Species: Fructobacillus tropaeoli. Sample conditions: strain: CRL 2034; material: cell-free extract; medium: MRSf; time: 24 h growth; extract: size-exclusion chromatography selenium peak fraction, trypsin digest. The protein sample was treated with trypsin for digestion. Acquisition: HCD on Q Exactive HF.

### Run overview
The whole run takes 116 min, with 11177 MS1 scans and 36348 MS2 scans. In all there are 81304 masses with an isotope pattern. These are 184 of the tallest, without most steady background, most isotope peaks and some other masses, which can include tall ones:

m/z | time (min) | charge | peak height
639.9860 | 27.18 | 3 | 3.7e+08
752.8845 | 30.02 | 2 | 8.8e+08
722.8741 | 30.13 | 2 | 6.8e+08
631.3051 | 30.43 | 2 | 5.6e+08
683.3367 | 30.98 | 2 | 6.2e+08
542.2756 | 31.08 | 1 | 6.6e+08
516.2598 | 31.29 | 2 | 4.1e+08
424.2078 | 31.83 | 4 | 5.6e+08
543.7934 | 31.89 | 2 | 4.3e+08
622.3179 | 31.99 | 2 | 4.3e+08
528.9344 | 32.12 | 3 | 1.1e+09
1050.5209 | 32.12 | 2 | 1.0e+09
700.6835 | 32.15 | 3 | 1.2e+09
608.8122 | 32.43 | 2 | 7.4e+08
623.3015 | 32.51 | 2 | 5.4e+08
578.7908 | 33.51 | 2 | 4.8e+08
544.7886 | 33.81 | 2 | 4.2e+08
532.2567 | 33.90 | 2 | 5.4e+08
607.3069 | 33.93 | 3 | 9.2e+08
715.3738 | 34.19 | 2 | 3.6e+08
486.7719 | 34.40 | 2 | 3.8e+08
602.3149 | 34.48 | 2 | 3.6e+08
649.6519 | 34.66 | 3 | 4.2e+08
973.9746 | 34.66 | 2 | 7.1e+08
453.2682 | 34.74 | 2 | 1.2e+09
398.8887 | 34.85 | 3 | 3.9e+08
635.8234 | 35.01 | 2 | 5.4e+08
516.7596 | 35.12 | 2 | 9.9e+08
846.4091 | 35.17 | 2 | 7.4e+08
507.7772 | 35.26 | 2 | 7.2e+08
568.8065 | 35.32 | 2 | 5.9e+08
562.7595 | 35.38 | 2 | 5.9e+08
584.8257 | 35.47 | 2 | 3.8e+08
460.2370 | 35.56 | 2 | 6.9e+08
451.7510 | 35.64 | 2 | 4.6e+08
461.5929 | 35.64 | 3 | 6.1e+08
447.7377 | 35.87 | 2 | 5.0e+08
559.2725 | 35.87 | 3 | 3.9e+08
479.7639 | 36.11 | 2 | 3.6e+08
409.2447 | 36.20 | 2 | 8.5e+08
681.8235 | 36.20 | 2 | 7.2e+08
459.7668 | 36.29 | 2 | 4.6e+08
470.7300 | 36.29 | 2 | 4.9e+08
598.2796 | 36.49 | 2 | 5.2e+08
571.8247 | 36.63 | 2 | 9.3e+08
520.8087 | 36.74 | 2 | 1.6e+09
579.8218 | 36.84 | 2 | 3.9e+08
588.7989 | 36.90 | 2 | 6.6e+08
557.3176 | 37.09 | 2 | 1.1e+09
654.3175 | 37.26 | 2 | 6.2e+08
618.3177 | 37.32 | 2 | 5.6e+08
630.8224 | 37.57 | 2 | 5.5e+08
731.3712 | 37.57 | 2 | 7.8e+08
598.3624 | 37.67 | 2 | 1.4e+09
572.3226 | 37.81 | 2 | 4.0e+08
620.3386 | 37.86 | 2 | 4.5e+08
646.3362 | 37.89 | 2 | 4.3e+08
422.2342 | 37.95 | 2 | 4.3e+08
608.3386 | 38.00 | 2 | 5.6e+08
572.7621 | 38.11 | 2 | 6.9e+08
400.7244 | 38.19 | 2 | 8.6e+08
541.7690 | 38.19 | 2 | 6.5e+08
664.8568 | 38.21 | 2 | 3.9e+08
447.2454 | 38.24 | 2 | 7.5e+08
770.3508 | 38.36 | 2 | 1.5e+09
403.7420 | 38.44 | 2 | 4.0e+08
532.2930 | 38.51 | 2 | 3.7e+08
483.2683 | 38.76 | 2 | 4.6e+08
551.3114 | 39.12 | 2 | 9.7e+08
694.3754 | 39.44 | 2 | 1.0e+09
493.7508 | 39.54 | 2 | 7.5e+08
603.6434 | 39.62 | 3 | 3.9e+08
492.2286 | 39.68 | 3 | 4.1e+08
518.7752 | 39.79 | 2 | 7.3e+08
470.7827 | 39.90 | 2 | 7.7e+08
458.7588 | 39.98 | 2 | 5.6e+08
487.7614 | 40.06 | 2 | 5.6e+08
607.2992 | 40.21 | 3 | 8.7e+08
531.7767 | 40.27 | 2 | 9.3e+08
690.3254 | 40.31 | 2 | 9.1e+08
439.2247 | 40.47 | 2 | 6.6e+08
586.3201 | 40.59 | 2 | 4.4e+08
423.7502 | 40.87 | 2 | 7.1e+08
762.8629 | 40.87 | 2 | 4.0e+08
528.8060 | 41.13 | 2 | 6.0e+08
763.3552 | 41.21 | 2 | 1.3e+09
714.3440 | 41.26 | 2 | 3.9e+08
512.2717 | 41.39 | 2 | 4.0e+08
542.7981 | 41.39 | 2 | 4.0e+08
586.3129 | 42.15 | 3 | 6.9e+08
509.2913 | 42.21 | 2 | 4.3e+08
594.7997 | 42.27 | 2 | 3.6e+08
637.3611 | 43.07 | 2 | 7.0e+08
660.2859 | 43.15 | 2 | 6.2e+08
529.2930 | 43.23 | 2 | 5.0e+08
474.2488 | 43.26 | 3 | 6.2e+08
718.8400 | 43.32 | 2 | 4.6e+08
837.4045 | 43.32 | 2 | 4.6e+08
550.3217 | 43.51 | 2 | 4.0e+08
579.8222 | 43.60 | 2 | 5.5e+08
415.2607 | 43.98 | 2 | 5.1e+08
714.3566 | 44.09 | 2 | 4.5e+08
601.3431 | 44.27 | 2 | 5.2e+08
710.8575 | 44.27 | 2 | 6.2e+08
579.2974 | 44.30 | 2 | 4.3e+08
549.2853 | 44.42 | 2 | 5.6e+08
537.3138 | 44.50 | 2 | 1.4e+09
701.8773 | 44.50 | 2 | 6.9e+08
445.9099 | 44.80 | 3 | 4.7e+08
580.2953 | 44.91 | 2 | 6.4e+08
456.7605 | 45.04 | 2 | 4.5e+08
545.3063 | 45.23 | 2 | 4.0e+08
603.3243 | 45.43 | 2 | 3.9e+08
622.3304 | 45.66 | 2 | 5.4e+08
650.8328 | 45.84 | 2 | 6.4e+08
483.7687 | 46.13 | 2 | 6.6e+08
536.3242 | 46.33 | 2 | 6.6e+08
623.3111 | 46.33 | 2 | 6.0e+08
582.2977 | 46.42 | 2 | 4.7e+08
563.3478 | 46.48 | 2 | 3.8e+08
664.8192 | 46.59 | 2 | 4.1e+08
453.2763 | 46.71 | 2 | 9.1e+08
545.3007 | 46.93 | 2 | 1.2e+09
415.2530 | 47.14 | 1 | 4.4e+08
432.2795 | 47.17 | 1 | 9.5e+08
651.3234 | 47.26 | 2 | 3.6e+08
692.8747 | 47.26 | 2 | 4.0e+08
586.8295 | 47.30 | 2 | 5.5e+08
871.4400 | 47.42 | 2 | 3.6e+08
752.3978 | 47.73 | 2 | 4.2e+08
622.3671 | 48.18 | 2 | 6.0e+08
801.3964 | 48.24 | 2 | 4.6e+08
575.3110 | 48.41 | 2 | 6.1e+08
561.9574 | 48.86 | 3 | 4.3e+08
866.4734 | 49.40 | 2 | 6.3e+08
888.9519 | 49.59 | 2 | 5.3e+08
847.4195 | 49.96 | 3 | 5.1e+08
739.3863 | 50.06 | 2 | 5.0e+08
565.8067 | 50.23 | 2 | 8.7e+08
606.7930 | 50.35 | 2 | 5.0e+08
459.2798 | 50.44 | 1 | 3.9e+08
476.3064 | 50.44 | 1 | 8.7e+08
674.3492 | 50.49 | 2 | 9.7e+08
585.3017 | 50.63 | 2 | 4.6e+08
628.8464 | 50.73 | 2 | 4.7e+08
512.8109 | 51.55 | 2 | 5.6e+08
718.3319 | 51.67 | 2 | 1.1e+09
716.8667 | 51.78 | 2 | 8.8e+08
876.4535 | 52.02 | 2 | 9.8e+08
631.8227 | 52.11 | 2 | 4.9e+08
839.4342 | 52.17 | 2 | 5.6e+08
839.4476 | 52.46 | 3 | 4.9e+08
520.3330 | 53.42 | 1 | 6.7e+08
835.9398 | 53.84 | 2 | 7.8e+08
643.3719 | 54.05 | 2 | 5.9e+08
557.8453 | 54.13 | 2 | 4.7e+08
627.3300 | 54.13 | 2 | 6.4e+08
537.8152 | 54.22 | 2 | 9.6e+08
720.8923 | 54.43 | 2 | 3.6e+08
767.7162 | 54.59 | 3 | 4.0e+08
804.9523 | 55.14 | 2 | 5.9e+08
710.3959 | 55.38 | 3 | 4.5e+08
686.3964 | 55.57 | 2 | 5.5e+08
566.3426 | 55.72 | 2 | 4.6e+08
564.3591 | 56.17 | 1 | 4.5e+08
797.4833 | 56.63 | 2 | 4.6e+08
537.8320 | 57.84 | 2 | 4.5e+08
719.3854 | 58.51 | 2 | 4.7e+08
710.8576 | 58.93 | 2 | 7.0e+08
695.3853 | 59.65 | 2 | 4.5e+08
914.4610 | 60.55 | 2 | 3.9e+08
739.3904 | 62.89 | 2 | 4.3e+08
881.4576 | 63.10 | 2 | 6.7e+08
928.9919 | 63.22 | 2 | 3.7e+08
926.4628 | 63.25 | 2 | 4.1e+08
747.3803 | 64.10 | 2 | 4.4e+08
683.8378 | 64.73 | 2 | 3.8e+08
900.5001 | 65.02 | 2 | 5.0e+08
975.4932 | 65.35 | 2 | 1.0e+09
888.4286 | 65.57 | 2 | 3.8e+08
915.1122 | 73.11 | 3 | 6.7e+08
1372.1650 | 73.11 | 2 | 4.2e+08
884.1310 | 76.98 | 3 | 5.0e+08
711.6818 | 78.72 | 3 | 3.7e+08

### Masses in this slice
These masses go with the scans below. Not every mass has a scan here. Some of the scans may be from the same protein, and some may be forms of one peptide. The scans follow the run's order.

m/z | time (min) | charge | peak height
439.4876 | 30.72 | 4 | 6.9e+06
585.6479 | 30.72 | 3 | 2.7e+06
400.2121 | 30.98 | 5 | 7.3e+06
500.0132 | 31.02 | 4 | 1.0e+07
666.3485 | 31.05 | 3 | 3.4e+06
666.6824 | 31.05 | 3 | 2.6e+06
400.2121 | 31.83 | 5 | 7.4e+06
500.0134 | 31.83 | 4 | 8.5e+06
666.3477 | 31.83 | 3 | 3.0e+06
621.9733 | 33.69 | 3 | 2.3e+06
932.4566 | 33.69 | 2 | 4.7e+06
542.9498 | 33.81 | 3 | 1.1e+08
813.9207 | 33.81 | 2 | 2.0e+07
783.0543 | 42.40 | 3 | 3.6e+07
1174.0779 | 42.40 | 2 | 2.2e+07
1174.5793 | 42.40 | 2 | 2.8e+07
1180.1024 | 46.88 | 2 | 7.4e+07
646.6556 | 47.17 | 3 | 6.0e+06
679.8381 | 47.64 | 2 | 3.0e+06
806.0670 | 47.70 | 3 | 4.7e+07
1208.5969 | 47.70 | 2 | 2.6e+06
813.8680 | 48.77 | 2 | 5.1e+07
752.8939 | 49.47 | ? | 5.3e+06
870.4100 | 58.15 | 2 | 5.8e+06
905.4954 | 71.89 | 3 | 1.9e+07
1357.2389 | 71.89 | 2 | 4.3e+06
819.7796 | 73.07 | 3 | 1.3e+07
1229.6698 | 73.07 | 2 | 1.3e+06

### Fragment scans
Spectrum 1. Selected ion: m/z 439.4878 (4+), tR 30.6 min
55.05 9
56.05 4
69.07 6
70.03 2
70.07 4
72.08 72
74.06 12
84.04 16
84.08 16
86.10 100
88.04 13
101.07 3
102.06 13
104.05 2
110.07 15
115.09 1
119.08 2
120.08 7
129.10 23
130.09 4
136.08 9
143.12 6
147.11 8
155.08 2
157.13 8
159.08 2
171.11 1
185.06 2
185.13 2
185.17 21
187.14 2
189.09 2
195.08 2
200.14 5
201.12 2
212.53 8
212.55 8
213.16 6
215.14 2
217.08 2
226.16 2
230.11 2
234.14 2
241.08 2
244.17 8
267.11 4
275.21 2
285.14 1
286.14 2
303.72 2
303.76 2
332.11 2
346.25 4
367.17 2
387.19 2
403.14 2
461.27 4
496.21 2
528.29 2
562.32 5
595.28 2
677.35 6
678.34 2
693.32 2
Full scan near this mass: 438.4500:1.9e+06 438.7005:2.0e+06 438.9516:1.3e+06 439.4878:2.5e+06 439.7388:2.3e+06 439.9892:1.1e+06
Interpreted peaks: 72.08 immonium V, 74.06 y1^2, 84.04 immonium E-H2O, 84.08 immonium K-NH3, 86.10 immonium L/I, 88.04 immonium D, 101.07 immonium Q, 102.06 immonium E, 110.07 immonium H, 129.10 y1-H2O, 130.09 y1-NH3, 143.12 int(GI-CO), 147.11 y1, 159.08 int(TG), 171.11 int(GI), 185.17 a2, 187.14 int(LT-CO), 189.09 int(DT-CO), 200.14 int(AK), 201.12 int(VT), 213.16 b2, 215.14 int(LT), 217.08 int(DT), 230.11 int(TQ), 267.11 int(HE), 275.21 y2, 286.14 int(GID), 332.11 int(DTD), 346.25 y3, 367.17 int(TQH), 387.19 int(EVTG), 461.27 y4, 496.21 int(TQHE), 562.32 y5, 677.35 y6
Leading candidate: VLTQHEVTGIDTDAKK, 0.90
Source protein: Or a related oxidoreductase (FadH2) (R53137_KAKDMLNK_01326, A0ABM9MZJ6)

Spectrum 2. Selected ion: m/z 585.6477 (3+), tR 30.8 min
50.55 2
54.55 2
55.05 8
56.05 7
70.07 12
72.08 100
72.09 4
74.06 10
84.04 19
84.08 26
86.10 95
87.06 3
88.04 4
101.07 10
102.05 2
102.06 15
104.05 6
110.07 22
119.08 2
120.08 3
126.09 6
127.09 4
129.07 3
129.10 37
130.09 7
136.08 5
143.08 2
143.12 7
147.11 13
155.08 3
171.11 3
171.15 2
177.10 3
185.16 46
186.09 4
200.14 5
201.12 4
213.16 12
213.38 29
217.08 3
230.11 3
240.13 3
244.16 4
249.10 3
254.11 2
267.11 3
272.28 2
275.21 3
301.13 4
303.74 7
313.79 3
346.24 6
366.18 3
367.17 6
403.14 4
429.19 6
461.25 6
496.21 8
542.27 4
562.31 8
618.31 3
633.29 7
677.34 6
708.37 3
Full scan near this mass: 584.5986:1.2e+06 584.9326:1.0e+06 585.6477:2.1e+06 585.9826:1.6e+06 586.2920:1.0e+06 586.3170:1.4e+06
Same neutral mass as scan 1, at another charge and at about the same time. The peaks in common include that scan's b2, y1, y1^2, y2, y3, y5 and y6.
Interpreted peaks: 72.08 immonium V, 74.06 y1^2, 84.04 immonium E-H2O, 84.08 immonium K-NH3, 86.10 immonium L/I, 88.04 immonium D, 101.07 immonium Q, 102.06 immonium E, 110.07 immonium H, 129.10 y1-H2O, 130.09 y1-NH3, 143.12 int(GI-CO), 147.11 y1, 171.11 int(GI), 185.16 a2, 200.14 int(AK), 201.12 int(VT), 213.16 b2, 217.08 int(DT), 230.11 int(TQ), 249.10 int(HE-H2O), 267.11 int(HE), 275.21 y2, 346.24 y3, 366.18 int(HEV), 367.17 int(TQH), 403.14 int(DTDA), 496.21 int(TQHE), 562.31 y5, 677.34 y6, 708.37 b6
Leading candidate: VLTQHEVTGIDTDAKK, 0.90
Source protein: Or a related oxidoreductase (FadH2) (R53137_KAKDMLNK_01326, A0ABM9MZJ6)

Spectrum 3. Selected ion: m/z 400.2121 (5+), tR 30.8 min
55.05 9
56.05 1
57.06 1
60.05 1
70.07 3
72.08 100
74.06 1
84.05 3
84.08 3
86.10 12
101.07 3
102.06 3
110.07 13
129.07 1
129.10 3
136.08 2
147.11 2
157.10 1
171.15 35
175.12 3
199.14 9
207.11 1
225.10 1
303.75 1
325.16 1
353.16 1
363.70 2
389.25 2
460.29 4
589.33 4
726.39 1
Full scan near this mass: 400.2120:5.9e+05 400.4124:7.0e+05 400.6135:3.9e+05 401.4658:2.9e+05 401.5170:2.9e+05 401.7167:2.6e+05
Interpreted peaks: 60.05 immonium S, 72.08 immonium V, 74.06 immonium T, 84.05 immonium E-H2O, 86.10 immonium L/I, 101.07 int(GA-CO), 102.06 immonium E, 110.07 immonium H, 129.07 int(GA), 129.10 int(VG-CO), 157.10 int(VG), 171.15 a2, 175.12 y1, 199.14 b2, 225.10 int(SH), 353.16 int(GASH), 363.70 y6^2, 389.25 y3, 460.29 y4, 589.33 y5, 726.39 y6
Leading candidate: VVVVGASHGGHEAAHEALTR, 0.90
Source protein: Or a related oxidoreductase (FadH2) (R53137_KAKDMLNK_01326, A0ABM9MZJ6)

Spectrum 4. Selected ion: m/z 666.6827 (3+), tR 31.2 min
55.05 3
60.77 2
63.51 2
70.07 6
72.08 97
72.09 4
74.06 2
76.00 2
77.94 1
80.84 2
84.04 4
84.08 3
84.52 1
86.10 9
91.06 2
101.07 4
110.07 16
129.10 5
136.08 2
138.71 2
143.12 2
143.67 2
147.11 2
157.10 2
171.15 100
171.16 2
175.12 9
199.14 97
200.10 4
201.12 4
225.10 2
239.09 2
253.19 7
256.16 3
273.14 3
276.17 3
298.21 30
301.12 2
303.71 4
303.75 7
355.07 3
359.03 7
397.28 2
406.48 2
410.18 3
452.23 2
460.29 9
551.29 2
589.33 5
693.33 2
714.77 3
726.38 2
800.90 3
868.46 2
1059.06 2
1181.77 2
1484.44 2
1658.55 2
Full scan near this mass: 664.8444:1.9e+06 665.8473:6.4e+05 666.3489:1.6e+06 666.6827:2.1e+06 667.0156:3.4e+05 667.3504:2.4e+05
Interpreted peaks: 72.08 immonium V, 74.06 immonium T, 84.04 immonium E-H2O, 86.10 immonium L/I, 110.07 immonium H, 129.10 int(VG-CO), 157.10 int(VG), 171.15 a2, 175.12 y1, 199.14 b2, 225.10 int(SH), 256.16 int(VVG), 276.17 y2, 298.21 b3, 397.28 b4, 460.29 y4, 589.33 y5, 693.33 y13^2, 726.38 y6, 800.90 y16^2, 868.46 y8
Leading candidate: VVVVGASHGGHEAAHEALTR at M+1, 0.99
Source protein: Or a related oxidoreductase (FadH2) (R53137_KAKDMLNK_01326, A0ABM9MZJ6)

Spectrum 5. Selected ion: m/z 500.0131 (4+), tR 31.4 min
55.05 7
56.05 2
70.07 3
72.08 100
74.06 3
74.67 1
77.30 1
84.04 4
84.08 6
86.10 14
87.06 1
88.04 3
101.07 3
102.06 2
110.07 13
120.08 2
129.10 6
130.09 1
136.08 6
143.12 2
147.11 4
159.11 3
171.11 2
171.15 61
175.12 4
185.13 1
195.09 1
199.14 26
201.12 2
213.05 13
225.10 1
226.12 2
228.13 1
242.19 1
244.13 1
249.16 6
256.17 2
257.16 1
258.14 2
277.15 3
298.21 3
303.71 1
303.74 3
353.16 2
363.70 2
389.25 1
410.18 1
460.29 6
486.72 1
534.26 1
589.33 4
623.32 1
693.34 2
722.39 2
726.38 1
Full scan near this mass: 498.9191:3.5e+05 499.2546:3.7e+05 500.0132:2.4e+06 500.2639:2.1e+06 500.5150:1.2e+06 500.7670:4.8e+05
The same neutral mass as scan 3, at another charge. Recurring here: scan 3's b2, y1, y3, y4, y5, y6 and y6^2.
Interpreted peaks: 72.08 immonium V, 74.06 immonium T, 84.04 immonium E-H2O, 86.10 immonium L/I, 102.06 immonium E, 110.07 immonium H, 171.15 a2, 175.12 y1, 185.13 int(AL), 195.09 int(HG), 199.14 b2, 225.10 int(SH), 228.13 int(VGA), 256.17 int(VVG), 298.21 b3, 353.16 int(GASH), 363.70 y6^2, 389.25 y3, 460.29 y4, 534.26 y16^3, 589.33 y5, 693.34 y13^2, 726.38 y6
Leading candidate: VVVVGASHGGHEAAHEALTR, 0.90
Source protein: Or a related oxidoreductase (FadH2) (R53137_KAKDMLNK_01326, A0ABM9MZJ6)

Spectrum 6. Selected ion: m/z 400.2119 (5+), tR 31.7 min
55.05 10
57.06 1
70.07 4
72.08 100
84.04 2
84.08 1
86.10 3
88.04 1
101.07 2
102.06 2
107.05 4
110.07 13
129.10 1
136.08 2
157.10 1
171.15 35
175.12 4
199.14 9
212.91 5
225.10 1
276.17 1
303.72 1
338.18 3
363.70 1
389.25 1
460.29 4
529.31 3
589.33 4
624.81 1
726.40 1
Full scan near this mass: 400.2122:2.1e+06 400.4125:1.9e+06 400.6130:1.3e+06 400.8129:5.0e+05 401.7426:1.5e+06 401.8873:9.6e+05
The same neutral mass as scan 5, at another charge and at about the same time. Shared peaks include that scan's b2, y1, y3, y4, y5, y6 and y6^2.
Interpreted peaks: 72.08 immonium V, 84.04 immonium E-H2O, 86.10 immonium L/I, 102.06 immonium E, 110.07 immonium H, 129.10 int(VG-CO), 157.10 int(VG), 171.15 a2, 175.12 y1, 199.14 b2, 225.10 int(SH), 276.17 y2, 363.70 y6^2, 389.25 y3, 460.29 y4, 589.33 y5, 624.81 y12^2, 726.40 y6
Leading candidate: VVVVGASHGGHEAAHEALTR, 0.90
Source protein: Or a related oxidoreductase (FadH2) (R53137_KAKDMLNK_01326, A0ABM9MZJ6)

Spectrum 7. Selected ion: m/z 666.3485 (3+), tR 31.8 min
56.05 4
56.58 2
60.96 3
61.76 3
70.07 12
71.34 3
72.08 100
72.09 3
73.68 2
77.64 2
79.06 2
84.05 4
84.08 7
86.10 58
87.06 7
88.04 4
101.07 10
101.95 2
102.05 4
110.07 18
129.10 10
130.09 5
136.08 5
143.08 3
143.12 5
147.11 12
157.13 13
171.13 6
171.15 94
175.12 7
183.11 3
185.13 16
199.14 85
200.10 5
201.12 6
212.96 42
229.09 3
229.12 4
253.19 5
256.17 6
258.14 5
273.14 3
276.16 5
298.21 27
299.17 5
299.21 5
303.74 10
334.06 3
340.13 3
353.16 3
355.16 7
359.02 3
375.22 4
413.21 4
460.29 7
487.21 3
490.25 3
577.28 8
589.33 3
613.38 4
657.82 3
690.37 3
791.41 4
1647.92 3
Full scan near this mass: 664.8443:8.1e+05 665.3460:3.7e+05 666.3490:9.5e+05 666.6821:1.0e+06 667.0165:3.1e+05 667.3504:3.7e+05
The same neutral mass as scan 5, in a different charge state and at about the same time. The peaks in common include that scan's b2, b3, y1, y4 and y5.
Interpreted peaks: 72.08 immonium V, 84.05 immonium E-H2O, 86.10 immonium L/I, 102.05 immonium E, 110.07 immonium H, 143.08 int(AA), 157.13 int(AL-CO), 171.15 a2, 175.12 y1, 185.13 int(AL), 199.14 b2, 256.17 int(VVG), 298.21 b3, 353.16 int(GASH), 375.22 b8^2, 460.29 y4, 490.25 y9-H2O^2, 589.33 y5
Leading candidate: VVVVGASHGGHEAAHEALTR, 0.90
Source protein: Or a related oxidoreductase (FadH2) (R53137_KAKDMLNK_01326, A0ABM9MZJ6)

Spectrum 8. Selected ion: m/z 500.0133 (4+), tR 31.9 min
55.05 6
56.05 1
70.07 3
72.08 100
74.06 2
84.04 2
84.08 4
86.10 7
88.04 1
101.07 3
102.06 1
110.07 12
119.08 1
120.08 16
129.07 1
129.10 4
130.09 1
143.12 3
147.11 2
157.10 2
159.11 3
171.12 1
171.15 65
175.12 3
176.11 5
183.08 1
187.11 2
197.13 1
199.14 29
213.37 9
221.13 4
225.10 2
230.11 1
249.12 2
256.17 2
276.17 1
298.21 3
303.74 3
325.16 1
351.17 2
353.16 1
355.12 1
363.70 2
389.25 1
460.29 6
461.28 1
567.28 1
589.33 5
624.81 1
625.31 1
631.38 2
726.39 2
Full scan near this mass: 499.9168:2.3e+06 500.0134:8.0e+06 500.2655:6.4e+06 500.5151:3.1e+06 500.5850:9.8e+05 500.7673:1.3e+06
The same neutral mass as scan 3, at another charge. Shared peaks include scan 3's b2, y1, y3, y4, y5, y6 and y6^2.
Interpreted peaks: 72.08 immonium V, 74.06 immonium T, 84.04 immonium E-H2O, 86.10 immonium L/I, 101.07 int(GA-CO), 102.06 immonium E, 110.07 immonium H, 129.07 int(GA), 129.10 int(VG-CO), 157.10 int(VG), 171.15 a2, 175.12 y1, 199.14 b2, 225.10 int(SH), 256.17 int(VVG), 276.17 y2, 298.21 b3, 353.16 int(GASH), 363.70 y6^2, 389.25 y3, 460.29 y4, 567.28 y17^3, 589.33 y5, 624.81 y12^2, 625.31 y12^2 isotope, 726.39 y6
Leading candidate: VVVVGASHGGHEAAHEALTR, 0.90
Source protein: Or a related oxidoreductase (FadH2) (R53137_KAKDMLNK_01326, A0ABM9MZJ6)

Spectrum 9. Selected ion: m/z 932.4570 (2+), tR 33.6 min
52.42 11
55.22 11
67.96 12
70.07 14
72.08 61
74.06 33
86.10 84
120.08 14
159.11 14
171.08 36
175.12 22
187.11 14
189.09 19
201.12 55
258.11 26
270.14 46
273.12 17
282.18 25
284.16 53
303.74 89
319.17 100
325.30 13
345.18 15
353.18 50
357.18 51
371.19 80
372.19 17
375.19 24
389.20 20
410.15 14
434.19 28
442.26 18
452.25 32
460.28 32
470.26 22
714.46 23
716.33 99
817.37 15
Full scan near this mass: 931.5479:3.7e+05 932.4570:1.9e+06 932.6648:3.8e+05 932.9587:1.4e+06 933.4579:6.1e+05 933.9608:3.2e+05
Interpreted peaks: 70.07 immonium P, 72.08 immonium V, 74.06 immonium T, 86.10 immonium L/I, 159.11 int(SV-CO), 171.08 int(ST-H2O), 175.12 y1, 187.11 int(SV), 189.09 int(ST), 201.12 b2, 273.12 int(GNT), 284.16 b3-H2O, 319.17 y3, 345.18 int(TSVG), 371.19 b4-H2O, 375.19 int(STSV), 389.20 b4, 470.26 b5-H2O, 716.33 y7
Leading candidate: LSTSVGNTSTVTPNADSGR, 0.90
Source protein: Autotransporter adhesin (Hia) (R53137_KAKDMLNK_00105, A0ABM9MMB5)

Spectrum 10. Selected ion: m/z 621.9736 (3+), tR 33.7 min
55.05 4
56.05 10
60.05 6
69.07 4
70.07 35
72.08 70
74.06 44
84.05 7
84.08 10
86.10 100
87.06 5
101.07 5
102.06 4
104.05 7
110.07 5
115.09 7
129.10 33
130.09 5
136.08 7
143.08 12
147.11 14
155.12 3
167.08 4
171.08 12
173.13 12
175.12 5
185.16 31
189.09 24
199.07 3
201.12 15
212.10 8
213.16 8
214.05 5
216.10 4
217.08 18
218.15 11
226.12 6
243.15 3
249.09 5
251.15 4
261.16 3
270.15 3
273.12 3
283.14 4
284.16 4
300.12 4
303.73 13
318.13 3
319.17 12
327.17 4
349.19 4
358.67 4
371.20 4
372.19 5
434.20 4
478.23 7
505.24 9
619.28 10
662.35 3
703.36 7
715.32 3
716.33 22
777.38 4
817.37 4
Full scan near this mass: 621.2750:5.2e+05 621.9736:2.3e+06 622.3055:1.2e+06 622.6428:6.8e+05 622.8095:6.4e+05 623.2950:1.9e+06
The same neutral mass as scan 9, at another charge and at about the same time. Recurring here: that scan's b2, y1, y3 and y7.
Interpreted peaks: 60.05 immonium S, 70.07 immonium P, 72.08 immonium V, 74.06 immonium T, 86.10 immonium L/I, 87.06 immonium N, 171.08 int(ST-H2O), 173.13 a2, 175.12 y1, 189.09 int(ST), 201.12 b2, 212.10 int(PN), 216.10 int(NT), 283.14 int(PNA), 284.16 b3-H2O, 319.17 y3, 358.67 y7^2, 371.20 b4-H2O, 372.19 int(VGNT), 434.20 y4, 505.24 y5, 619.28 y6, 716.33 y7, 817.37 y8
Leading candidate: LSTSVGNTSTVTPNADSGR, 0.90
Source protein: Autotransporter adhesin (Hia) (R53137_KAKDMLNK_00105, A0ABM9MMB5)

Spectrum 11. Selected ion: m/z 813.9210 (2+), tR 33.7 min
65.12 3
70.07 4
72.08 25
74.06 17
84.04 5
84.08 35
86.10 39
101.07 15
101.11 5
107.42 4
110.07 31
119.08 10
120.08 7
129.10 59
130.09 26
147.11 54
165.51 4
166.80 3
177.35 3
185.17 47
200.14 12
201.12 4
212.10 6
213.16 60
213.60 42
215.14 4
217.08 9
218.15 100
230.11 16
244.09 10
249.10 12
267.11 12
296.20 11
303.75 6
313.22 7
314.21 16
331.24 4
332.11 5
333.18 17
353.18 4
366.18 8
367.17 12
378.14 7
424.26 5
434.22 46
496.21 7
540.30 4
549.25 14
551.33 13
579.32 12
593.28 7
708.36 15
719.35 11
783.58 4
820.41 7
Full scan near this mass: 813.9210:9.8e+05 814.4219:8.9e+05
Against scan 2, the neutral mass is about 128.09 Da lighter. The peaks in common include scan 2's b2, b6 and y1. Moved by the same mass: scan 2's y3 to 218.15 (y2 here), y5 to 434.22 (y4 here), y6 to 549.25 (y5 here).
Interpreted peaks: 72.08 immonium V, 74.06 immonium T, 84.04 immonium E-H2O, 84.08 immonium K-NH3, 86.10 immonium L/I, 101.07 immonium Q, 101.11 immonium K, 110.07 immonium H, 129.10 y1-H2O, 130.09 y1-NH3, 147.11 y1, 185.17 a2, 200.14 y2-H2O, 201.12 y2-NH3, 212.10 int(TQ-H2O), 213.16 b2, 215.14 int(LT), 217.08 int(DT), 218.15 y2, 230.11 int(TQ), 249.10 int(HE-H2O), 267.11 int(HE), 296.20 b3-H2O, 314.21 b3, 332.11 int(DTD), 333.18 y3, 366.18 int(HEV), 367.17 int(TQH), 424.26 b4-H2O, 434.22 y4, 496.21 int(TQHE), 549.25 y5, 551.33 a5, 579.32 b5, 708.36 b6, 719.35 y7, 820.41 y8
Leading candidate: VLTQHEVTGIDTDAK, 0.99
Source protein: Or a related oxidoreductase (FadH2) (R53137_KAKDMLNK_01326, A0ABM9MZJ6)

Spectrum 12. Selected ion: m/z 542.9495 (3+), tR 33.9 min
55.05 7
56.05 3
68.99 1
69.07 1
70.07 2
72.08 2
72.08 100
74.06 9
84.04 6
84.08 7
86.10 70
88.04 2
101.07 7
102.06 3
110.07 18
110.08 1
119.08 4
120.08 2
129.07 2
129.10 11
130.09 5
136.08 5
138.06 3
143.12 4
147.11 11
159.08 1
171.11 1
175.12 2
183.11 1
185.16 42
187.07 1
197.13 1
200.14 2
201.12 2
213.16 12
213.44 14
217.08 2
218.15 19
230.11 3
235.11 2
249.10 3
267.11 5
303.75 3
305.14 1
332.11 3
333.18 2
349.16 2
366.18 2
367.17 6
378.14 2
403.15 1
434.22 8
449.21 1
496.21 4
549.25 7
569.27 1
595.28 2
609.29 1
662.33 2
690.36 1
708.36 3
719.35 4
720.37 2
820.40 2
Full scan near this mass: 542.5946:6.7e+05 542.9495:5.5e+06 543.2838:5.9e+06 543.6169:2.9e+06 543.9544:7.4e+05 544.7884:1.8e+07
The same neutral mass as scan 11, in a different charge state and at about the same time. Shared peaks include scan 11's b6, y1, y2, y3, y4, y5, y7 and y8.
Interpreted peaks: 72.08 immonium V, 74.06 y1^2, 84.04 immonium E-H2O, 84.08 immonium K-NH3, 86.10 immonium L/I, 88.04 immonium D, 101.07 immonium Q, 102.06 immonium E, 110.07 immonium H, 129.10 y1-H2O, 130.09 y1-NH3, 143.12 int(GI-CO), 147.11 y1, 159.08 int(TG), 171.11 int(GI), 185.16 a2, 187.07 int(DA), 200.14 y2-H2O, 201.12 y2-NH3, 213.16 b2, 217.08 int(DT), 218.15 y2, 230.11 int(TQ), 249.10 int(HE-H2O), 267.11 int(HE), 332.11 int(DTD), 333.18 y3, 349.16 int(TQH-H2O), 366.18 int(HEV), 367.17 int(TQH), 434.22 y4, 496.21 int(TQHE), 549.25 y5, 662.33 y6, 690.36 b6-H2O, 708.36 b6, 719.35 y7, 820.40 y8
Leading candidate: VLTQHEVTGIDTDAK, 0.99
Source protein: Or a related oxidoreductase (FadH2) (R53137_KAKDMLNK_01326, A0ABM9MZJ6)

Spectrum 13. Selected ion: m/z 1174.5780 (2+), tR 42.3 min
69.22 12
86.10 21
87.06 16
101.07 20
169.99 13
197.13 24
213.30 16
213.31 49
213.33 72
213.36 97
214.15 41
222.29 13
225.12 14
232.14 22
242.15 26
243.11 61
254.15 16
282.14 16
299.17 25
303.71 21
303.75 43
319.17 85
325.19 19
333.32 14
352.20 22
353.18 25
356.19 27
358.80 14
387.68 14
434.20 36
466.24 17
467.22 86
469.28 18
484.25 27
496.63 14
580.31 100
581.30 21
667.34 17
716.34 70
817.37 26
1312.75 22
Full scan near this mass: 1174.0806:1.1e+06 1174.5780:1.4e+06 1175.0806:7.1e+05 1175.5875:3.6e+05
Interpreted peaks: 86.10 immonium L/I, 87.06 immonium N, 101.07 a1, 214.15 a2, 225.12 b2-NH3, 232.14 y2, 242.15 b2, 243.11 int(GAN), 282.14 b3-NH3, 299.17 b3, 319.17 y3, 352.20 b4-H2O, 353.18 b4-NH3, 356.19 int(LGAN), 434.20 y4, 466.24 b5-H2O, 467.22 b5-NH3, 484.25 b5, 580.31 b6-NH3, 667.34 b7-NH3, 716.34 y7, 817.37 y8
Leading candidate: QLGANLSTSVGNTSTVTPNADSGR at M+1, 0.90
Source protein: Autotransporter adhesin (Hia) (R53137_KAKDMLNK_00105, A0ABM9MMB5)

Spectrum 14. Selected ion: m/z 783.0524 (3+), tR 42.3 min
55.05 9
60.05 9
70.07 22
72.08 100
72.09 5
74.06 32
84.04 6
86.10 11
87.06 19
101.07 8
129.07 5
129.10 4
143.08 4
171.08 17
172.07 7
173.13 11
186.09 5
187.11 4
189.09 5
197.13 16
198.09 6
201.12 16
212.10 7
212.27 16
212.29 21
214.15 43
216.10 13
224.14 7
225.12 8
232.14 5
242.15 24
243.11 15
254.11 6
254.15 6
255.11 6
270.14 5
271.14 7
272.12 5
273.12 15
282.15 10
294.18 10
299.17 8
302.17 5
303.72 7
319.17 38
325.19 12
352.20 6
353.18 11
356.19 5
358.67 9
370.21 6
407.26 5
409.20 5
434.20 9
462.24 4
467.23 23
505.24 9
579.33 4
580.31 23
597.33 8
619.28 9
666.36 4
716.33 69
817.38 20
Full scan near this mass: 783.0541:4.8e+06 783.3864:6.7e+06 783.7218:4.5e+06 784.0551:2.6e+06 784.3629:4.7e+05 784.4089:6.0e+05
Compared with scan 10, the neutral mass is about 483.24 Da heavier. Shared peaks include that scan's y3, y4, y5, y6, y7, y7^2 and y8.
Interpreted peaks: 60.05 immonium S, 70.07 immonium P, 72.08 immonium V, 74.06 immonium T, 84.04 immonium Q-NH3, 86.10 immonium L/I, 87.06 immonium N, 101.07 a1, 129.07 int(GA), 171.08 int(ST-H2O), 172.07 int(GN), 173.13 int(LS-CO), 186.09 int(AN), 187.11 int(SV), 189.09 int(ST), 198.09 int(NT-H2O), 201.12 int(LS), 212.10 int(PN), 214.15 a2, 216.10 int(NT), 224.14 b2-H2O, 225.12 b2-NH3, 232.14 y2, 242.15 b2, 243.11 int(GAN), 255.11 int(GNT-H2O), 271.14 int(VGN), 273.12 int(GNT), 282.15 b3-NH3, 299.17 b3, 302.17 int(LST), 319.17 y3, 352.20 b4-H2O, 353.18 b4-NH3, 356.19 int(LGAN), 358.67 y7^2, 370.21 b4, 409.20 y8^2, 434.20 y4, 467.23 b5-NH3, 505.24 y5, 579.33 b6-H2O, 580.31 b6-NH3, 597.33 b6, 619.28 y6, 666.36 b7-H2O, 716.33 y7, 817.38 y8
Leading candidate: QLGANLSTSVGNTSTVTPNADSGR, 0.90
Source protein: Autotransporter adhesin (Hia) (R53137_KAKDMLNK_00105, A0ABM9MMB5)

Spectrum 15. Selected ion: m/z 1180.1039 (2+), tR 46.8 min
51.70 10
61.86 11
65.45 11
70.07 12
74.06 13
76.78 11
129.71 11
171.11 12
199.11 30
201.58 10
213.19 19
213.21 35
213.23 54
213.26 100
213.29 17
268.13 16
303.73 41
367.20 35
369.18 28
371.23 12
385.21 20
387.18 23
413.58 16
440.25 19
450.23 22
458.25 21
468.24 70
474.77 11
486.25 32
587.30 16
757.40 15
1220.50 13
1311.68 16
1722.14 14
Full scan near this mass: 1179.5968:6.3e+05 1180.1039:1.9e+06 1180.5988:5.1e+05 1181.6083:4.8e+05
Interpreted peaks: 70.07 immonium P, 74.06 a1, 171.11 a2, 199.11 b2, 369.18 b4-H2O, 387.18 b4, 468.24 b5-H2O, 486.25 b5, 587.30 b6, 757.40 b8
Leading candidate: TPTSVTVAVPDTVANPQNYQQK at M+1, 0.60; else anything else, 0.40
Source protein: Autotransporter adhesin (Hia) (R53137_KAKDMLNK_00105, A0ABM9MMB5), if the peptide is right

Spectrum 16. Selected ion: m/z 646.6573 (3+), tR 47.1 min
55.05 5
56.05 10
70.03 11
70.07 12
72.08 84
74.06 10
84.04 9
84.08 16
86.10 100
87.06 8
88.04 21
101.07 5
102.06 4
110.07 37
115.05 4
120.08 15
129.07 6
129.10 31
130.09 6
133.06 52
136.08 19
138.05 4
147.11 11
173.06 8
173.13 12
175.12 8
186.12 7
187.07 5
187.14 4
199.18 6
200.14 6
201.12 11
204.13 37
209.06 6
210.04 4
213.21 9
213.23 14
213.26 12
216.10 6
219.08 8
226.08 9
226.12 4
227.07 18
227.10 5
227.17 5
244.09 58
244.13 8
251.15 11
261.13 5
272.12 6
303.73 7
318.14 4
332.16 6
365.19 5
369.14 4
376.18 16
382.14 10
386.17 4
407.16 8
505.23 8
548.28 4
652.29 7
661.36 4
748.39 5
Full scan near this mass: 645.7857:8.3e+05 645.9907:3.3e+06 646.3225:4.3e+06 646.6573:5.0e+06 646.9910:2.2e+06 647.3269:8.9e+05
Interpreted peaks: 72.08 immonium V, 74.06 y1^2, 84.04 immonium E-H2O, 84.08 immonium K-NH3, 86.10 immonium L/I, 87.06 immonium N, 88.04 a1, 102.06 immonium E, 110.07 immonium H, 120.08 immonium F, 129.10 y1-H2O, 130.09 y1-NH3, 147.11 y1, 173.06 b2, 173.13 int(TV-CO), 186.12 y2-H2O, 187.07 int(EG), 201.12 int(TV), 204.13 y2, 244.13 a3, 251.15 int(LH), 272.12 b3, 365.19 int(NLH), 369.14 b4-NH3, 376.18 y4, 386.17 b4, 505.23 y5, 652.29 y6
Leading candidate: N(+0.98)GVNLHLGHTVAAFEGDGK at M+1, 0.40; else anything else, 0.60
Source protein: Or a related oxidoreductase (FadH2) (R53137_KAKDMLNK_01326, A0ABM9MZJ6), if the peptide is right

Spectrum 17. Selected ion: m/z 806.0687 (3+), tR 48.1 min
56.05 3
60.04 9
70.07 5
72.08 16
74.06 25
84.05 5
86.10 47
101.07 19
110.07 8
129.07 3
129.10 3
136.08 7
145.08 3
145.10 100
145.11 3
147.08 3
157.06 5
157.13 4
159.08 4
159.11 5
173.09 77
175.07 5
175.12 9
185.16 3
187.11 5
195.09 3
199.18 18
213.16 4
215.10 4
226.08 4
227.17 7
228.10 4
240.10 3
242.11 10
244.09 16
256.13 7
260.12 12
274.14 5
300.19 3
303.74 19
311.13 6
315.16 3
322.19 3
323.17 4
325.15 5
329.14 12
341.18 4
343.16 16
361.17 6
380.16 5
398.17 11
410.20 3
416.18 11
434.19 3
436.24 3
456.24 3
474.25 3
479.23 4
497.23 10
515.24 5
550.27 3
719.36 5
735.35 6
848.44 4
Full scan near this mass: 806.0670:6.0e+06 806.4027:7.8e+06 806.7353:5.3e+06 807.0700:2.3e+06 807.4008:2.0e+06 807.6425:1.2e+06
Interpreted peaks: 60.04 immonium S, 72.08 immonium V, 74.06 a1, 84.05 immonium Q-NH3, 86.10 immonium L/I, 101.07 immonium Q, 110.07 immonium H, 145.10 a2, 147.08 int(SS-CO), 157.06 int(SS-H2O), 159.08 int(AS), 159.11 int(SV-CO), 173.09 b2, 175.07 int(SS), 175.12 y1, 185.16 int(VI-CO), 187.11 int(SV), 195.09 int(GH), 199.18 int(II-CO), 213.16 int(VI), 227.17 int(II), 242.11 b3-H2O, 256.13 int(SSV-H2O), 260.12 b3, 274.14 int(SSV), 300.19 int(SVI), 322.19 y2, 329.14 b4-H2O, 361.17 int(SSSV), 416.18 b5-H2O, 434.19 b5, 436.24 y3, 515.24 b6-H2O, 550.27 y4, 735.35 y6, 848.44 y7
Leading candidate: TASSSVIIDGNGHTIDLGQNNFR, 0.90
Source protein: Autotransporter adhesin (Hia) (R53137_KAKDMLNK_00105, A0ABM9MMB5)

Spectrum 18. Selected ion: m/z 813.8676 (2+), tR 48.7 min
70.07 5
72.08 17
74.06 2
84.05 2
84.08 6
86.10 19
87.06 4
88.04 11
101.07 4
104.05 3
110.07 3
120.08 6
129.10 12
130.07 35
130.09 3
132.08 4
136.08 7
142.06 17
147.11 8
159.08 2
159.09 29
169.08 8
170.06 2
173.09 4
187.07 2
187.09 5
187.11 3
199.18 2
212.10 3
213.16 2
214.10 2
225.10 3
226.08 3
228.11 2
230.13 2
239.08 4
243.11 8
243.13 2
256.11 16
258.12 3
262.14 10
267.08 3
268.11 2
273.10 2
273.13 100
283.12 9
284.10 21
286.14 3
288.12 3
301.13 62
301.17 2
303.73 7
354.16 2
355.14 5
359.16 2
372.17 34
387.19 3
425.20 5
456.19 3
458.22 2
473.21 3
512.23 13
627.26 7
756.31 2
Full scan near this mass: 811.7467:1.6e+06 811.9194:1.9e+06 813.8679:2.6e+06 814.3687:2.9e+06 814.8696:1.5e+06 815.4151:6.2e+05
Interpreted peaks: 72.08 immonium V, 74.06 immonium T, 84.05 immonium E-H2O, 84.08 immonium K-NH3, 86.10 immonium L/I, 87.06 a1, 88.04 immonium D, 129.10 y1-H2O, 130.09 y1-NH3, 136.08 immonium Y, 147.11 y1, 159.08 int(TG), 159.09 immonium W, 173.09 int(AT), 187.07 int(GE), 213.16 int(VL), 230.13 int(WA-CO), 243.13 int(LE), 258.12 int(WA), 262.14 y2, 273.13 a2, 283.12 b2-H2O, 284.10 b2-NH3, 286.14 int(GEV), 288.12 int(TGE), 301.13 b2, 354.16 b3-H2O, 355.14 b3-NH3, 359.16 int(ATGE), 372.17 b3, 387.19 int(TGEV), 425.20 y3, 456.19 b4-NH3, 473.21 b4, 512.23 y4, 627.26 y5, 756.31 y6
Leading candidate: NWATGEVLEDSYDK, 0.98
Source protein: Or a related oxidoreductase (FadH2) (R53137_KAKDMLNK_01326, A0ABM9MZJ6)

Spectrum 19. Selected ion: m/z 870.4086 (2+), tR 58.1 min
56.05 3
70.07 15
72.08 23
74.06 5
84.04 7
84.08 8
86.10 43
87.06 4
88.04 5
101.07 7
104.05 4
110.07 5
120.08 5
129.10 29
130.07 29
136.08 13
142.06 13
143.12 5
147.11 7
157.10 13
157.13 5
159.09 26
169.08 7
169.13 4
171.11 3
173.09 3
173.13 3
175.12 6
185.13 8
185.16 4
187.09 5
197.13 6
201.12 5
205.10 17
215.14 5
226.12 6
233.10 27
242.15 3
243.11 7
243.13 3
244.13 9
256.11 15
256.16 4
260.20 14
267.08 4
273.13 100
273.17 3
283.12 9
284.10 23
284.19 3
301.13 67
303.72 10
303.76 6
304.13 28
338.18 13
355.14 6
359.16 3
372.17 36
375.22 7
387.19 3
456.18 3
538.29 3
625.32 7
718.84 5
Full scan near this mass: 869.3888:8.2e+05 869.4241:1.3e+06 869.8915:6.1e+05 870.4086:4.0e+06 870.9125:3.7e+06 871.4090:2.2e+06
Relative to scan 18, this peptide measures about 113.08 Da heavier. Shared peaks include scan 18's b2 and b3. Shifted by that mass: scan 18's y1 to 260.20 (y2 here), y2 to 375.22 (y3 here), y3 to 538.29 (y4 here), y4 to 625.32 (y5 here).
Interpreted peaks: 72.08 immonium V, 74.06 immonium T, 84.04 immonium E-H2O, 84.08 immonium K-NH3, 86.10 immonium L/I, 87.06 a1, 88.04 immonium D, 136.08 immonium Y, 159.09 immonium W, 173.09 int(AT), 215.14 int(LE-CO), 243.13 int(LE), 244.13 int(DK), 260.20 y2, 273.13 a2, 283.12 b2-H2O, 284.10 b2-NH3, 301.13 b2, 355.14 b3-NH3, 359.16 int(ATGE), 372.17 b3, 375.22 y3, 387.19 int(TGEV), 456.18 b4-NH3, 538.29 y4, 625.32 y5
Leading candidate: NWATGEVLEDSYDKL, 0.75; else anything else, 0.25
Source protein: Or a related oxidoreductase (FadH2) (R53137_KAKDMLNK_01326, A0ABM9MZJ6), if the peptide is right

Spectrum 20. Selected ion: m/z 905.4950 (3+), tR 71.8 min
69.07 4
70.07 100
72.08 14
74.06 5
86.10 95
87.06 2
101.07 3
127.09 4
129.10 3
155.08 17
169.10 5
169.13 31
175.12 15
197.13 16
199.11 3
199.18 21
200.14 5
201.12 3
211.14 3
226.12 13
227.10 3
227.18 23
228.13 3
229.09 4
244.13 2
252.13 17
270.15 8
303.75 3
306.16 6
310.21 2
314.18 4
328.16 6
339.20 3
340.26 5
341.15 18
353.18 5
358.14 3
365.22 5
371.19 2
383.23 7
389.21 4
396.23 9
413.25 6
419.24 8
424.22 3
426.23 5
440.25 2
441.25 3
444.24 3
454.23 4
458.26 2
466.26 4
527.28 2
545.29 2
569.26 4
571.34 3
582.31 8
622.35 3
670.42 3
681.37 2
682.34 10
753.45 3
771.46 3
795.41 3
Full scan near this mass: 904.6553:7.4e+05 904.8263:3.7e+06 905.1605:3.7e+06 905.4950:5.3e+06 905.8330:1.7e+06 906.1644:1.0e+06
Interpreted peaks: 70.07 immonium P, 72.08 immonium V, 74.06 immonium T, 86.10 immonium L/I, 87.06 immonium N, 127.09 int(PG-CO), 155.08 int(PG), 169.10 int(PA), 169.13 int(PV-CO), 175.12 y1, 197.13 int(PV), 199.11 int(TP), 199.18 a2, 201.12 int(LS), 211.14 int(IP), 226.12 int(PGA), 227.18 b2, 244.13 int(SGV), 252.13 int(TPA-H2O), 270.15 int(TPA), 306.16 y2, 310.21 int(IPV), 340.26 b3, 341.15 int(PGAD), 371.19 int(TPAT), 383.23 int(PATI), 419.24 y3, 454.23 int(PGADL), 569.26 int(PGADLD), 571.34 b6, 582.31 y4, 670.42 b7, 681.37 y5, 682.34 y12^2, 753.45 b8-H2O, 771.46 b8, 795.41 y6
Leading candidate: LILSSGVTPATIPVPGADLDNVYLMR at M+2, 0.90
Source protein: Or a related oxidoreductase (FadH2) (R53137_KAKDMLNK_01326, A0ABM9MZJ6)

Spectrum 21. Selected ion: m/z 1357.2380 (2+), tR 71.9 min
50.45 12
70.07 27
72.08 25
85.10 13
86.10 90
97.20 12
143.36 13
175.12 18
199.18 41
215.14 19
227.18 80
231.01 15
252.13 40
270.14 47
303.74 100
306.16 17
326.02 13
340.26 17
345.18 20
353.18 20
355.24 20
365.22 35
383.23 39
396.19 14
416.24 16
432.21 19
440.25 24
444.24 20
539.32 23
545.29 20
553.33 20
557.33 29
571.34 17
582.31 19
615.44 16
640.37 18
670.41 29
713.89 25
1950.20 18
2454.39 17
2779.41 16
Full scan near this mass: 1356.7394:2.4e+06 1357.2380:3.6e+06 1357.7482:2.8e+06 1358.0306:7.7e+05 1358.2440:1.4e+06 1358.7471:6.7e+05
Interpreted peaks: 70.07 immonium P, 72.08 immonium V, 86.10 immonium L/I, 175.12 y1, 199.18 a2, 227.18 b2, 252.13 int(TPA-H2O), 270.14 int(TPA), 306.16 y2, 340.26 b3, 383.23 int(PATI), 553.33 b6-H2O, 571.34 b6, 582.31 y4, 670.41 b7
Leading candidate: LILSSGVTPATIPVPGADLDNVYLMR at M+1, 0.90
Source protein: Or a related oxidoreductase (FadH2) (R53137_KAKDMLNK_01326, A0ABM9MZJ6)

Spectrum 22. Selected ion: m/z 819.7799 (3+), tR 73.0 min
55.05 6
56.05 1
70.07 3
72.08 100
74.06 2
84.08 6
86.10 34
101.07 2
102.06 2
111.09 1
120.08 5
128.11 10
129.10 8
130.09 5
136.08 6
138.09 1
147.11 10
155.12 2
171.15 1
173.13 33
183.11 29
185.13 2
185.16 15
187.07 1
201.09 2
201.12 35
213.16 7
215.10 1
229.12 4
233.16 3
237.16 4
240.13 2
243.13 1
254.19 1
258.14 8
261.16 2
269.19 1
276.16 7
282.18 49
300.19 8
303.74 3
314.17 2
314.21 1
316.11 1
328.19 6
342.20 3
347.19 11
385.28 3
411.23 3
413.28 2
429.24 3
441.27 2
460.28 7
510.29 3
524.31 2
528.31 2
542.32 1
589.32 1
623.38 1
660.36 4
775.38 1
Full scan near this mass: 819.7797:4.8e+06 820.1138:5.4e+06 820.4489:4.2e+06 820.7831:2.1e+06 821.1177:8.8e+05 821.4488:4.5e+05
Interpreted peaks: 70.07 immonium P, 72.08 immonium V, 74.06 y1^2, 84.08 immonium K-NH3, 86.10 immonium L/I, 102.06 immonium E, 129.10 y1-H2O, 130.09 y1-NH3, 136.08 immonium Y, 147.11 y1, 173.13 a2, 183.11 b2-H2O, 185.13 int(LA), 185.16 int(VI-CO), 187.07 int(DA), 201.09 int(AE), 201.12 b2, 213.16 int(VI), 229.12 int(ID), 243.13 int(EL), 258.14 y2-H2O, 276.16 y2, 282.18 b3-H2O, 300.19 b3, 314.17 int(AEL), 314.21 int(TVI), 316.11 int(DAE), 328.19 int(VID), 342.20 int(IDL), 347.19 y3, 385.28 a4, 413.28 b4, 441.27 int(VIDL), 460.28 y4, 510.29 b5-H2O, 528.31 b5, 589.32 y5, 623.38 b6-H2O, 660.36 y6, 775.38 y7
Leading candidate: VTVIDLIDRPLGNYLDAELAEK, 0.99
Source protein: Or a related oxidoreductase (FadH2) (R53137_KAKDMLNK_01326, A0ABM9MZJ6)

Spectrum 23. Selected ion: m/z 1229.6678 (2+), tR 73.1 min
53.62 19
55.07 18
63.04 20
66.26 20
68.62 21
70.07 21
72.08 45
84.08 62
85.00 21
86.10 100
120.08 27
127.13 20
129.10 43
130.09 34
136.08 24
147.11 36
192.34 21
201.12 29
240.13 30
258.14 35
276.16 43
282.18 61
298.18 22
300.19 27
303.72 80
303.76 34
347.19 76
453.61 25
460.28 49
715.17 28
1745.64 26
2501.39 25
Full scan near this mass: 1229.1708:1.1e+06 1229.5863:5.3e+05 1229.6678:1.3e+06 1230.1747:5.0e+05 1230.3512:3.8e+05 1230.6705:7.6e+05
Interpreted peaks: 70.07 immonium P, 72.08 immonium V, 84.08 immonium K-NH3, 86.10 immonium L/I, 129.10 y1-H2O, 130.09 y1-NH3, 136.08 immonium Y, 147.11 y1, 201.12 b2, 258.14 y2-H2O, 276.16 y2, 282.18 b3-H2O, 300.19 b3, 347.19 y3, 460.28 y4
Leading candidate: VTVIDLIDRPLGNYLDAELAEK at M+1, 0.90
Source protein: Or a related oxidoreductase (FadH2) (R53137_KAKDMLNK_01326, A0ABM9MZJ6)

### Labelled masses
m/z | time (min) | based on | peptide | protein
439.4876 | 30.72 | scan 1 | VLTQHEVTGIDTDAKK | Or a related oxidoreductase (FadH2) (A0ABM9MZJ6)
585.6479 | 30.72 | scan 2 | VLTQHEVTGIDTDAKK | Or a related oxidoreductase (FadH2) (A0ABM9MZJ6)
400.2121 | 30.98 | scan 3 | VVVVGASHGGHEAAHEALTR | Or a related oxidoreductase (FadH2) (A0ABM9MZJ6)
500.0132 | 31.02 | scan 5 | VVVVGASHGGHEAAHEALTR | Or a related oxidoreductase (FadH2) (A0ABM9MZJ6)
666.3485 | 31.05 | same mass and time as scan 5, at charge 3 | VVVVGASHGGHEAAHEALTR | Or a related oxidoreductase (FadH2) (A0ABM9MZJ6)
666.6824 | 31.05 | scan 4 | VVVVGASHGGHEAAHEALTR at M+1 | Or a related oxidoreductase (FadH2) (A0ABM9MZJ6)
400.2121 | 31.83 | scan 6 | VVVVGASHGGHEAAHEALTR | Or a related oxidoreductase (FadH2) (A0ABM9MZJ6)
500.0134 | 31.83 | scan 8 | VVVVGASHGGHEAAHEALTR | Or a related oxidoreductase (FadH2) (A0ABM9MZJ6)
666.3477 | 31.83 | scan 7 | VVVVGASHGGHEAAHEALTR | Or a related oxidoreductase (FadH2) (A0ABM9MZJ6)
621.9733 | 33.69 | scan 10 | LSTSVGNTSTVTPNADSGR | Autotransporter adhesin (Hia) (A0ABM9MMB5)
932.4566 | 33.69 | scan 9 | LSTSVGNTSTVTPNADSGR | Autotransporter adhesin (Hia) (A0ABM9MMB5)
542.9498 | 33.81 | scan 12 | VLTQHEVTGIDTDAK | Or a related oxidoreductase (FadH2) (A0ABM9MZJ6)
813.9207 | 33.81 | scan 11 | VLTQHEVTGIDTDAK | Or a related oxidoreductase (FadH2) (A0ABM9MZJ6)
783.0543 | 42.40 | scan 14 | QLGANLSTSVGNTSTVTPNADSGR | Autotransporter adhesin (Hia) (A0ABM9MMB5)
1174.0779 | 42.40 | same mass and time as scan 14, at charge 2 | QLGANLSTSVGNTSTVTPNADSGR | Autotransporter adhesin (Hia) (A0ABM9MMB5)
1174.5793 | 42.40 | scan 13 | QLGANLSTSVGNTSTVTPNADSGR at M+1 | Autotransporter adhesin (Hia) (A0ABM9MMB5)
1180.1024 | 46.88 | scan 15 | TPTSVTVAVPDTVANPQNYQQK at M+1 (uncertain) | Autotransporter adhesin (Hia) (A0ABM9MMB5), if the peptide is right
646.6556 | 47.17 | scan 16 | N(+0.98)GVNLHLGHTVAAFEGDGK at M+1 (only a guess) | Or a related oxidoreductase (FadH2) (A0ABM9MZJ6), if the peptide is right
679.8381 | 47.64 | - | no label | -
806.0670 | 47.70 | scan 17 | TASSSVIIDGNGHTIDLGQNNFR | Autotransporter adhesin (Hia) (A0ABM9MMB5)
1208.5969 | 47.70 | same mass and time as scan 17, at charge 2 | TASSSVIIDGNGHTIDLGQNNFR | Autotransporter adhesin (Hia) (A0ABM9MMB5)
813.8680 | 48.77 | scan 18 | NWATGEVLEDSYDK | Or a related oxidoreductase (FadH2) (A0ABM9MZJ6)
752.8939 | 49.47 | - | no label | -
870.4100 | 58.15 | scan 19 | NWATGEVLEDSYDKL (uncertain) | Or a related oxidoreductase (FadH2) (A0ABM9MZJ6), if the peptide is right
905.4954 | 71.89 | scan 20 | LILSSGVTPATIPVPGADLDNVYLMR at M+2 | Or a related oxidoreductase (FadH2) (A0ABM9MZJ6)
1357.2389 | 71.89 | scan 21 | LILSSGVTPATIPVPGADLDNVYLMR at M+1 | Or a related oxidoreductase (FadH2) (A0ABM9MZJ6)
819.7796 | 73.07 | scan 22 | VTVIDLIDRPLGNYLDAELAEK | Or a related oxidoreductase (FadH2) (A0ABM9MZJ6)
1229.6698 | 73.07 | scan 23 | VTVIDLIDRPLGNYLDAELAEK at M+1 | Or a related oxidoreductase (FadH2) (A0ABM9MZJ6)

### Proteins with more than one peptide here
- Scans 1, 2, 3, 4, 5, 6, 7, 8, 11, 12, 18, 20, 21, 22 and 23: 6 peptides of Or a related oxidoreductase (FadH2) (R53137_KAKDMLNK_01326, A0ABM9MZJ6). These scans cover residues 3-22, 73-88, 93-132 and 175-196 of its 453 residues. Scans 16 and 19 may belong here too.
- Scans 9, 10, 13, 14 and 17: 3 peptides of Autotransporter adhesin (Hia) (R53137_KAKDMLNK_00105, A0ABM9MMB5). These scans cover residues 317-340 and 416-438 of its 458 residues. Scan 15 may belong here too.